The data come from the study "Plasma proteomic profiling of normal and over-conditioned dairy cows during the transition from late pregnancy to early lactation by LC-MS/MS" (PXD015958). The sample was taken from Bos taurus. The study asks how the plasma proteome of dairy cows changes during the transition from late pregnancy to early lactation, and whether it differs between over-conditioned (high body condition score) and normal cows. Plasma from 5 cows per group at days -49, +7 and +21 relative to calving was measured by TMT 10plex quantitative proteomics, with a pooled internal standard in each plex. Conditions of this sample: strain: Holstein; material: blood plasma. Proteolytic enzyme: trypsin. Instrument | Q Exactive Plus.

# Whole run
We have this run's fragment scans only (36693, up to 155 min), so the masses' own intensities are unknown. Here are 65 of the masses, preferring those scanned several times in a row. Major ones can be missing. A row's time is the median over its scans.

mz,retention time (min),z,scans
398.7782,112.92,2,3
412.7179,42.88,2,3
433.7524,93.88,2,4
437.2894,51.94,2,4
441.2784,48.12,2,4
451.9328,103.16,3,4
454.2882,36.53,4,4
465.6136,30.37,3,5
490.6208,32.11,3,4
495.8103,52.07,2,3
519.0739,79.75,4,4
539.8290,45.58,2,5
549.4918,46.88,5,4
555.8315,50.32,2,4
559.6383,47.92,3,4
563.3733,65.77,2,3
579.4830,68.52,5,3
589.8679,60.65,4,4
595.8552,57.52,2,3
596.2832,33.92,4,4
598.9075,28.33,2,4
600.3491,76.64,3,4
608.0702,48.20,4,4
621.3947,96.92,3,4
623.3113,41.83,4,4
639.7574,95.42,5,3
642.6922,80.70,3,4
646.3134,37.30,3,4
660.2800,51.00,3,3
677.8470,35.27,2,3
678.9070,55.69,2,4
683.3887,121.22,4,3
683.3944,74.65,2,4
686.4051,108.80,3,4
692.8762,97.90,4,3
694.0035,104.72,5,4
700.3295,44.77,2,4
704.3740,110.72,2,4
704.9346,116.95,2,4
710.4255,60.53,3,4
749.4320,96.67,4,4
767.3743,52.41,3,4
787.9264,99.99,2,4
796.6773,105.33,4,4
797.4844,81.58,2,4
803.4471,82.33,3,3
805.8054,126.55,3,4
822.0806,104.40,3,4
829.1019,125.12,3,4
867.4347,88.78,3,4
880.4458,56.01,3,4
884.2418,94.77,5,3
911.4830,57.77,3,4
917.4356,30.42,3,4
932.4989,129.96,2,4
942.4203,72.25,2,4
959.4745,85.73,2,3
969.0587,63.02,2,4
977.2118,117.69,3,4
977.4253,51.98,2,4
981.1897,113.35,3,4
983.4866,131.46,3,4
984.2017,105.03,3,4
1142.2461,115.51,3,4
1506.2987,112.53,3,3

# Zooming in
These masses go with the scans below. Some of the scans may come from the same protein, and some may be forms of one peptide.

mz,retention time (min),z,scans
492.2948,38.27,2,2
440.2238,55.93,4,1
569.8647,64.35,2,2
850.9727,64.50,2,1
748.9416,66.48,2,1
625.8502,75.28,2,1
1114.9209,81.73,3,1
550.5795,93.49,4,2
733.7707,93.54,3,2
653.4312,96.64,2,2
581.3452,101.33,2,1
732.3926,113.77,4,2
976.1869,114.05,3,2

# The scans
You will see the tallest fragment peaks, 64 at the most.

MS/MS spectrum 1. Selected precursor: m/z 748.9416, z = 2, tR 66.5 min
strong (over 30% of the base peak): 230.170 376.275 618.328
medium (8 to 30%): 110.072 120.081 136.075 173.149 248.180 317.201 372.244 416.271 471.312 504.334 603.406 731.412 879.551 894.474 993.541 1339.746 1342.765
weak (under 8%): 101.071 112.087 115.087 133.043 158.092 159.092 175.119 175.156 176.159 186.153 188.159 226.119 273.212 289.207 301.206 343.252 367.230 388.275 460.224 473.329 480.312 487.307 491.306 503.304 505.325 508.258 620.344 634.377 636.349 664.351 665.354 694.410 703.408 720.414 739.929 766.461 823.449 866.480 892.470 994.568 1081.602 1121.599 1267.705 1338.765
Candidate: [TMT6plex]-SVSDLYVQK[TMT6plex] [firm]
From: Serpin family D member 1 (SERPIND1, F6R4P6)
Assigned peaks:
* 101.071 = imm. Q
* 136.075 = imm. Y
* 230.170 = whole tag
* 289.207 = a1+
* 317.201 = b1+
* 376.275 = y1+
* 388.275 = a2+
* 416.271 = b2+
* 487.307 = y2-NH3+
* 503.304 = b3+
* 504.334 = y2+
* 603.406 = y3+
* 618.328 = b4+
* 731.412 = b5+
* 739.929 = parent-H2O++
* 766.461 = y4+
* 866.480 = a6+
* 879.551 = y5+
* 894.474 = b6+
* 993.541 = b7+
* 994.568 = y6+
* 1081.602 = y7+
* 1121.599 = b8+

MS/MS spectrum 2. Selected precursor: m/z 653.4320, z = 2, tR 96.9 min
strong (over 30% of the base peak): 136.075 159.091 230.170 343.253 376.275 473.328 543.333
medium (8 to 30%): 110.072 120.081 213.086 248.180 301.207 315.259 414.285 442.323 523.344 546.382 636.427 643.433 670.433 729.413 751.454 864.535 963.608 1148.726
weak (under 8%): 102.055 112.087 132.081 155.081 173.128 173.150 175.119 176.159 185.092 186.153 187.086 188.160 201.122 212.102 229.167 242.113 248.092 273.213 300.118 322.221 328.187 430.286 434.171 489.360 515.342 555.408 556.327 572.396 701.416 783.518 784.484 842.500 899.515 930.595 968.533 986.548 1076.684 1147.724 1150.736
Candidate: [TMT6plex]-IVIDLFK[TMT6plex] [firm]
From: Serpin family D member 1 (SERPIND1, F6R4P6)
Assigned peaks:
* 120.081 = imm. F
* 230.170 = whole tag
* 315.259 = a1+
* 328.187 = int. VID
* 343.253 = b1+
* 376.275 = y1+
* 442.323 = b2+
* 523.344 = y2+
* 555.408 = b3+
* 636.427 = y3+
* 670.433 = b4+
* 751.454 = y4+
* 783.518 = b5+
* 864.535 = y5+
* 963.608 = y6+

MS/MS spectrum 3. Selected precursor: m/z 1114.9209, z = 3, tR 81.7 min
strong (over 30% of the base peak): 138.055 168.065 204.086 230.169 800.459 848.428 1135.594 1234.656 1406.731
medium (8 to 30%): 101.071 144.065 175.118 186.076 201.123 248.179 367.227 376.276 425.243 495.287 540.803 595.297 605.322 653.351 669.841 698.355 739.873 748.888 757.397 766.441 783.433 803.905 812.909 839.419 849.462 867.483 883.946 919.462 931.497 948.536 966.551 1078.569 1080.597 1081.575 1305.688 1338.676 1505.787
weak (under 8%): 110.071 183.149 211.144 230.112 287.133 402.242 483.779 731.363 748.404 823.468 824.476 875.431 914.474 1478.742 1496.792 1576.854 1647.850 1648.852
Candidate: [TMT6plex]-HQGTITVNEEGTQAAAVTAVGFMPLSTQVR [firm]
From: Serpin family D member 1 (SERPIND1, F6R4P6)
Assigned peaks:
* 101.071 = imm. Q
* 110.071 = imm. H
* 175.118 = y1+
* 183.149 = int. PL-CO
* 201.123 = int. TV
* 211.144 = int. PL
* 230.112 = int. TQ
* 230.169 = whole tag
* 287.133 = int. QGT
* 367.227 = b1+
* 402.242 = y3+
* 425.243 = b6-H2O++
* 483.779 = b7++
* 495.287 = b2+
* 540.803 = b8++
* 605.322 = b9++
* 653.351 = b4+
* 669.841 = b10++
* 698.355 = b11++
* 739.873 = b12-H2O++
* 748.888 = b12++
* 766.441 = b5+
* 783.433 = y7-NH3+
* 800.459 = y7+
* 803.905 = b13-H2O++
* 812.909 = b13++
* 839.419 = b14-H2O++
* 848.428 = b14++
* 849.462 = b6-H2O+
* 867.483 = b6+
* 875.431 = b15-NH3++
* 883.946 = b15++
* 914.474 = y8-NH3+
* 919.462 = b16++
* 931.497 = y8+
* 948.536 = b7-H2O+
* 966.551 = b7+
* 1078.569 = y9+
* 1080.597 = b8+
* 1135.594 = y10+
* 1234.656 = y11+
* 1305.688 = y12+
* 1338.676 = b10+
* 1406.731 = y13+
* 1478.742 = b12-H2O+
* 1505.787 = y14+
* 1576.854 = y15+

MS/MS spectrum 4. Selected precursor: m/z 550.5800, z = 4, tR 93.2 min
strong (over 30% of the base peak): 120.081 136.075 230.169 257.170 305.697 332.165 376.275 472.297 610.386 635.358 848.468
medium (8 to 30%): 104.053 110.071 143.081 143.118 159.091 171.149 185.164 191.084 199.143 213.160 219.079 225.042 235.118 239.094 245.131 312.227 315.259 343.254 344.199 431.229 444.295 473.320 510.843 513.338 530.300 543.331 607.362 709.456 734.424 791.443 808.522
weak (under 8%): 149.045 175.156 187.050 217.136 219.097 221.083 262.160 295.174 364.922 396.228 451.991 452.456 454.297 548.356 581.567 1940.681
Candidate: [TMT6plex]-LEYVGGISMLVVVPHK[TMT6plex] [firm]
From: Serpin family D member 1 (SERPIND1, F6R4P6)
Assigned peaks:
* 104.053 = imm. M
* 110.071 = imm. H
* 136.075 = imm. Y
* 171.149 = int. VV-CO
* 185.164 = int. LV-CO
* 191.084 = int. SM-CO
* 199.143 = int. VV
* 213.160 = int. LV
* 217.136 = int. ML-CO
* 219.079 = int. SM
* 230.169 = whole tag
* 235.118 = int. PH
* 245.131 = int. ML
* 257.170 = y2++
* 305.697 = y3++
* 312.227 = int. LVV
* 315.259 = a1+
* 332.165 = int. ISM
* 343.254 = b1+
* 344.199 = int. MLV
* 376.275 = y1+
* 431.229 = int. SMLV
* 444.295 = a2+
* 454.297 = y6++
* 472.297 = b2+
* 510.843 = y7++
* 513.338 = y2+
* 607.362 = a3+
* 610.386 = y3+
* 635.358 = b3+
* 709.456 = y4+
* 734.424 = b4+
* 791.443 = b5+
* 808.522 = y5+
* 848.468 = b6+

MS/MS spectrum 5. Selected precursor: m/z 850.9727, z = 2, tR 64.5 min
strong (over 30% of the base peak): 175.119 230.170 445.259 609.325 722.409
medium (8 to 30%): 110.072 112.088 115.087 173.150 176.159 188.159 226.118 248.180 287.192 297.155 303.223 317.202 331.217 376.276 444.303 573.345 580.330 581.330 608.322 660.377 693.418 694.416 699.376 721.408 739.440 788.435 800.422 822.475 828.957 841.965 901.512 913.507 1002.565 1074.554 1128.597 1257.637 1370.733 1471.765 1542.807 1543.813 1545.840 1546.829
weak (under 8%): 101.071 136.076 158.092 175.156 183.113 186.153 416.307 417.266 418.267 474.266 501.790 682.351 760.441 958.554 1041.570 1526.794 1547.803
Candidate: [TMT6plex]-TLESQLTPQAVER [firm]
From: Serpin family D member 1 (SERPIND1, F6R4P6)
Assigned peaks:
* 101.071 = imm. Q
* 112.088 = imm. R-NH3
* 158.092 = y1-NH3+
* 175.119 = y1+
* 230.170 = whole tag
* 297.155 = int. PQA
* 303.223 = a1+
* 331.217 = b1+
* 416.307 = a2+
* 444.303 = b2+
* 474.266 = y4+
* 573.345 = b3+
* 660.377 = b4+
* 682.351 = y6-NH3+
* 699.376 = y6+
* 760.441 = a5+
* 788.435 = b5+
* 800.422 = y7+
* 841.965 = parent-H2O++
* 901.512 = b6+
* 913.507 = y8+
* 1002.565 = b7+
* 1041.570 = y9+
* 1128.597 = y10+
* 1257.637 = y11+
* 1370.733 = y12+

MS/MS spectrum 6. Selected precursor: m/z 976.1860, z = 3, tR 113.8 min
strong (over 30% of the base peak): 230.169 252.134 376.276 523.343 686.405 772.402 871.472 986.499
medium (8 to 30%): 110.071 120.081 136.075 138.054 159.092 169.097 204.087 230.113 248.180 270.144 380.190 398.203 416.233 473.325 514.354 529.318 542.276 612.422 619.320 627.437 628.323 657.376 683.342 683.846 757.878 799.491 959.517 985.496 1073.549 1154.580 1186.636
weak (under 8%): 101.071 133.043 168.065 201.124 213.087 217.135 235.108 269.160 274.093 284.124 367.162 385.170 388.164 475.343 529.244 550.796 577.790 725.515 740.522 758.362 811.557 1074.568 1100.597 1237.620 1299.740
Candidate: [TMT6plex]-DALQDVDPATQMLLLNC[Carbamidomethyl]LYFK[TMT6plex] [firm]
From: Serpin family D member 1 (SERPIND1, F6R4P6)
Assigned peaks:
* 101.071 = imm. Q
* 120.081 = imm. F
* 133.043 = imm. C(cam)
* 136.075 = imm. Y
* 169.097 = int. PA
* 213.087 = int. DP
* 230.113 = int. TQ
* 230.169 = whole tag
* 252.134 = int. PAT-H2O
* 270.144 = int. PAT
* 284.124 = int. DPA
* 376.276 = y1+
* 385.170 = int. DPAT
* 388.164 = int. LNC[Carbamidomethyl]
* 398.203 = int. PATQ
* 416.233 = b2+
* 523.343 = y2+
* 529.244 = int. PATQM
* 529.318 = b3+
* 657.376 = b4+
* 686.405 = y3+
* 772.402 = b5+
* 799.491 = y4+
* 871.472 = b6+
* 959.517 = y5+
* 986.499 = b7+
* 1154.580 = b9+
* 1186.636 = y7+
* 1237.620 = b10-H2O+
* 1299.740 = y8+

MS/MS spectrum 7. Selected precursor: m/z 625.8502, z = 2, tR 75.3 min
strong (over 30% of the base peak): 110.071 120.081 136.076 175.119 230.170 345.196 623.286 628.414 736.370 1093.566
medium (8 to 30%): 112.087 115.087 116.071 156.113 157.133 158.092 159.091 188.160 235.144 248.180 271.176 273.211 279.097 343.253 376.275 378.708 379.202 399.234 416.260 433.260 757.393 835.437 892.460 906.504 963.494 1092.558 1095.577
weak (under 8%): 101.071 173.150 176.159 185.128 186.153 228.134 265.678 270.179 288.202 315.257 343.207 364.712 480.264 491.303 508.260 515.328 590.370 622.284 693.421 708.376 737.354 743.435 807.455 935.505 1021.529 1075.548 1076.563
Candidate: [TMT6plex]-DYDLVGALR [firm]
From: Serpin family D member 1 (SERPIND1, F6R4P6)
Assigned peaks:
* 112.087 = imm. R-NH3
* 136.076 = imm. Y
* 157.133 = int. AL-CO
* 158.092 = y1-NH3+
* 175.119 = y1+
* 185.128 = int. AL
* 228.134 = int. VGA
* 230.170 = whole tag
* 270.179 = int. LVG
* 271.176 = y2-NH3+
* 279.097 = int. YD
* 288.202 = y2+
* 345.196 = b1+
* 399.234 = y4-NH3+
* 416.260 = y4+
* 480.264 = a2+
* 508.260 = b2+
* 515.328 = y5+
* 623.286 = b3+
* 628.414 = y6+
* 708.376 = a4+
* 736.370 = b4+
* 743.435 = y7+
* 835.437 = b5+
* 892.460 = b6+
* 906.504 = y8+
* 935.505 = a7+
* 963.494 = b7+

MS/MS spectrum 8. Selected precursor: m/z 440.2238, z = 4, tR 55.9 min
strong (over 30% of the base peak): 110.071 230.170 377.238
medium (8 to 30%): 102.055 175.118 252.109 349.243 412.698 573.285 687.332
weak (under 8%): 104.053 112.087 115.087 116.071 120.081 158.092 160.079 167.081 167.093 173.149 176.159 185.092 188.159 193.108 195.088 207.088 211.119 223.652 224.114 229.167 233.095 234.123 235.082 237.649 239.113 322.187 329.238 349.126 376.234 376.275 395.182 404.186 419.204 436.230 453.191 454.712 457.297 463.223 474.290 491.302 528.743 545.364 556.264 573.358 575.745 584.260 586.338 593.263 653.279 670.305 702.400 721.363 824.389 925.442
Candidate: [TMT6plex]-FPVEMTHNHNFR [firm]
From: Serpin family D member 1 (SERPIND1, F6R4P6)
Assigned peaks:
* 102.055 = imm. E
* 104.053 = imm. M
* 110.071 = imm. H
* 112.087 = imm. R-NH3
* 120.081 = imm. F
* 158.092 = y1-NH3+
* 175.118 = y1+
* 211.119 = int. TH-CO
* 224.114 = int. HN-CO
* 230.170 = whole tag
* 233.095 = int. MT
* 239.113 = int. TH
* 252.109 = int. HN
* 322.187 = y2+
* 349.243 = a1+
* 377.238 = b1+
* 404.186 = y6-NH3++
* 412.698 = y6++
* 419.204 = y3-NH3+
* 436.230 = y3+
* 454.712 = y7-NH3++
* 463.223 = y7++
* 474.290 = b2+
* 528.743 = y8++
* 545.364 = a3+
* 556.264 = y4-NH3+
* 573.285 = y4+
* 573.358 = b3+
* 584.260 = y9-H2O++
* 593.263 = y9++
* 670.305 = y5-NH3+
* 687.332 = y5+
* 702.400 = b4+
* 824.389 = y6+
* 925.442 = y7+

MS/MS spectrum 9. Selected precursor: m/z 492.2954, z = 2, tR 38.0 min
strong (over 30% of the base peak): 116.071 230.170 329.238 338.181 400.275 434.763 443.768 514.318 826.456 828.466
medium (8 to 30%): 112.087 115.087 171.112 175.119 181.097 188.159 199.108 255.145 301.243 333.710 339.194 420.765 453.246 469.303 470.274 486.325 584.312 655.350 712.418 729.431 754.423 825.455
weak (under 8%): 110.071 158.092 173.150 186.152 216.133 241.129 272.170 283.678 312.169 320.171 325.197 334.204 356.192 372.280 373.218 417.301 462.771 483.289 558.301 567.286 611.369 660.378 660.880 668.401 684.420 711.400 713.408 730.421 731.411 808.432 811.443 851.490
Candidate: [TMT6plex]-VANPTRP [firm]
From: Serpin family D member 1 (SERPIND1, F6R4P6)
Assigned peaks:
* 112.087 = imm. R-NH3
* 116.071 = y1+
* 171.112 = int. PT-CO
* 181.097 = int. PT-H2O
* 199.108 = int. PT
* 230.170 = whole tag
* 255.145 = y2-NH3+
* 272.170 = y2+
* 301.243 = a1+
* 329.238 = b1+
* 356.192 = y3-NH3+
* 372.280 = a2+
* 373.218 = y3+
* 400.275 = b2+
* 434.763 = b6++
* 453.246 = y4-NH3+
* 470.274 = y4+
* 483.289 = parent-H2O++
* 486.325 = a3+
* 514.318 = b3+
* 567.286 = y5-NH3+
* 584.312 = y5+
* 611.369 = b4+
* 655.350 = y6+
* 684.420 = a5+
* 712.418 = b5+
* 851.490 = b6-NH3+

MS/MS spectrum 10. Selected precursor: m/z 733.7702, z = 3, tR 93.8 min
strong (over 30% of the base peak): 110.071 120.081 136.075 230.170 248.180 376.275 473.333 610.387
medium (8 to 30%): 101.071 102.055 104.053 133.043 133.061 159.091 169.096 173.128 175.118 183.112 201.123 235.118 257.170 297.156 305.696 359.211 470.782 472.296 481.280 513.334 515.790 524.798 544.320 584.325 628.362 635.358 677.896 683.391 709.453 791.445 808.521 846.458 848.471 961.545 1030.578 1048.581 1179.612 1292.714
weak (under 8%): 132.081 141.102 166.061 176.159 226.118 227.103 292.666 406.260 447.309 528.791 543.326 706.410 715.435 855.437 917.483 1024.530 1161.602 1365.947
The same neutral mass as scan 4, at another charge. Recurring here: scan 4's b6+, y1+, y2+, y2++, y3+, y3++, y4+ and y5+.
Candidate: [TMT6plex]-LEYVGGISMLVVVPHK[TMT6plex] [firm]
From: Serpin family D member 1 (SERPIND1, F6R4P6)
Assigned peaks:
* 102.055 = imm. E
* 104.053 = imm. M
* 110.071 = imm. H
* 136.075 = imm. Y
* 173.128 = int. IS-CO
* 183.112 = int. IS-H2O
* 201.123 = int. IS
* 230.170 = whole tag
* 235.118 = int. PH
* 257.170 = y2++
* 305.696 = y3++
* 376.275 = y1+
* 472.296 = b2+
* 513.334 = y2+
* 610.387 = y3+
* 635.358 = b3+
* 709.453 = y4+
* 791.445 = b5+
* 808.521 = y5+
* 848.471 = b6+
* 961.545 = b7+
* 1030.578 = b8-H2O+
* 1048.581 = b8+
* 1161.602 = b9-H2O+
* 1179.612 = b9+
* 1292.714 = b10+

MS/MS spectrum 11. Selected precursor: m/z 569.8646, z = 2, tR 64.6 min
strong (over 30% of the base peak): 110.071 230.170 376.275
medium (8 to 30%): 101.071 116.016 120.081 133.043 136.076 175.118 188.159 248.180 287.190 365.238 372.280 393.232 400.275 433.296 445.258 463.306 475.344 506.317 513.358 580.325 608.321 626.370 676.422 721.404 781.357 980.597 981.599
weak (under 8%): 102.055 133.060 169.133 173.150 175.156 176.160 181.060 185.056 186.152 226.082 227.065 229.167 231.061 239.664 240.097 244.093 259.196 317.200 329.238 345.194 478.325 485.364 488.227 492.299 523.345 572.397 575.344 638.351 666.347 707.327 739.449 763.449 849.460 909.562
Candidate: not identified

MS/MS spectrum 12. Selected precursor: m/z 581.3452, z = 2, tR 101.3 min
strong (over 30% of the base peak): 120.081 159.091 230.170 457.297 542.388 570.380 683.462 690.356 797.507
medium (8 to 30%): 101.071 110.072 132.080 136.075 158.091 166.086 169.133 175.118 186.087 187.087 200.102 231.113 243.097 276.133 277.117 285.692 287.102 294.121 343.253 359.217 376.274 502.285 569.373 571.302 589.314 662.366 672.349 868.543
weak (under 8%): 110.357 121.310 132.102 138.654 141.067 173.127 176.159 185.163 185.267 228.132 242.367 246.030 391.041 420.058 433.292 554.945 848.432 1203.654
Candidate: [TMT6plex]-LNLLNAQF [firm]
From: Serpin family D member 1 (SERPIND1, F6R4P6)
Assigned peaks:
* 101.071 = imm. Q
* 120.081 = imm. F
* 166.086 = y1+
* 230.170 = whole tag
* 276.133 = y2-H2O+
* 277.117 = y2-NH3+
* 343.253 = b1+
* 457.297 = b2+
* 542.388 = a3+
* 570.380 = b3+
* 683.462 = b4+
* 797.507 = b5+
* 868.543 = b6+

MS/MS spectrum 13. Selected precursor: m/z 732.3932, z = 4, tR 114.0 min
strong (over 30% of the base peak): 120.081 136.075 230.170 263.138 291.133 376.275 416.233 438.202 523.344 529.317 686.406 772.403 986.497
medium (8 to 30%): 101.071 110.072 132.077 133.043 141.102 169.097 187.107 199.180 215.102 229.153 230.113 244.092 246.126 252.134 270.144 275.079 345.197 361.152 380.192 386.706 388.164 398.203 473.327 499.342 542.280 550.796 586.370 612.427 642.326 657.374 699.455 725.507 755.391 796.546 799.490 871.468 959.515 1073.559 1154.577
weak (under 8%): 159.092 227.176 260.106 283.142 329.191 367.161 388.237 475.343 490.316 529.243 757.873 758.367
The same neutral mass as scan 6, in a different charge state and at about the same time. The peaks in common include that scan's b6+, b7+, b9+, y1+, y2+, y3+, y4+ and y5+.
Candidate: [TMT6plex]-DALQDVDPATQMLLLNC[Carbamidomethyl]LYFK[TMT6plex] [firm]
From: Serpin family D member 1 (SERPIND1, F6R4P6)
Assigned peaks:
* 101.071 = imm. Q
* 120.081 = imm. F
* 133.043 = imm. C(cam)
* 136.075 = imm. Y
* 141.102 = int. PA-CO
* 169.097 = int. PA
* 187.107 = int. DV-CO
* 199.180 = int. LL-CO
* 215.102 = int. DV
* 227.176 = int. LL
* 230.113 = int. TQ
* 230.170 = whole tag
* 244.092 = int. QD
* 252.134 = int. PAT-H2O
* 260.106 = int. QM
* 270.144 = int. PAT
* 275.079 = int. NC[Carbamidomethyl]
* 345.197 = b1+
* 361.152 = int. TQM
* 376.275 = y1+
* 388.164 = int. LNC[Carbamidomethyl]
* 388.237 = a2+
* 398.203 = int. PATQ
* 416.233 = b2+
* 523.344 = y2+
* 529.243 = int. PATQM
* 529.317 = b3+
* 642.326 = int. PATQML
* 657.374 = b4+
* 686.406 = y3+
* 772.403 = b5+
* 799.490 = y4+
* 871.468 = b6+
* 959.515 = y5+
* 986.497 = b7+
* 1073.559 = y6+
* 1154.577 = b9+

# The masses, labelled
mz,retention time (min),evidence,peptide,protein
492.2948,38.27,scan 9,[TMT6plex]-VANPTRP,SERPIND1
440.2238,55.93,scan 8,[TMT6plex]-FPVEMTHNHNFR,SERPIND1
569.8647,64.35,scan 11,unknown,-
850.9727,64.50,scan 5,[TMT6plex]-TLESQLTPQAVER,SERPIND1
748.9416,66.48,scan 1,[TMT6plex]-SVSDLYVQK[TMT6plex],SERPIND1
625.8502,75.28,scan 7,[TMT6plex]-DYDLVGALR,SERPIND1
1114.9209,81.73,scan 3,[TMT6plex]-HQGTITVNEEGTQAAAVTAVGFMPLSTQVR,SERPIND1
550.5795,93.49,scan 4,[TMT6plex]-LEYVGGISMLVVVPHK[TMT6plex],SERPIND1
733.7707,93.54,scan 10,[TMT6plex]-LEYVGGISMLVVVPHK[TMT6plex],SERPIND1
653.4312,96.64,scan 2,[TMT6plex]-IVIDLFK[TMT6plex],SERPIND1
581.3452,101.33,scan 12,[TMT6plex]-LNLLNAQF,SERPIND1
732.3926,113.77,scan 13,[TMT6plex]-DALQDVDPATQMLLLNC[Carbamidomethyl]LYFK[TMT6plex],SERPIND1
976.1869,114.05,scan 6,[TMT6plex]-DALQDVDPATQMLLLNC[Carbamidomethyl]LYFK[TMT6plex],SERPIND1

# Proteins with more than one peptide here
- Scans 1, 2, 3, 4, 5, 6, 7, 8, 9, 10, 12 and 13: 10 peptides of Serpin family D member 1 (SERPIND1, F6R4P6). These scans cover residues 193-200, 287-295, 343-363, 370-381, 414-429, 435-447, 469-477, 499-535 and 560-566 of its 566 residues.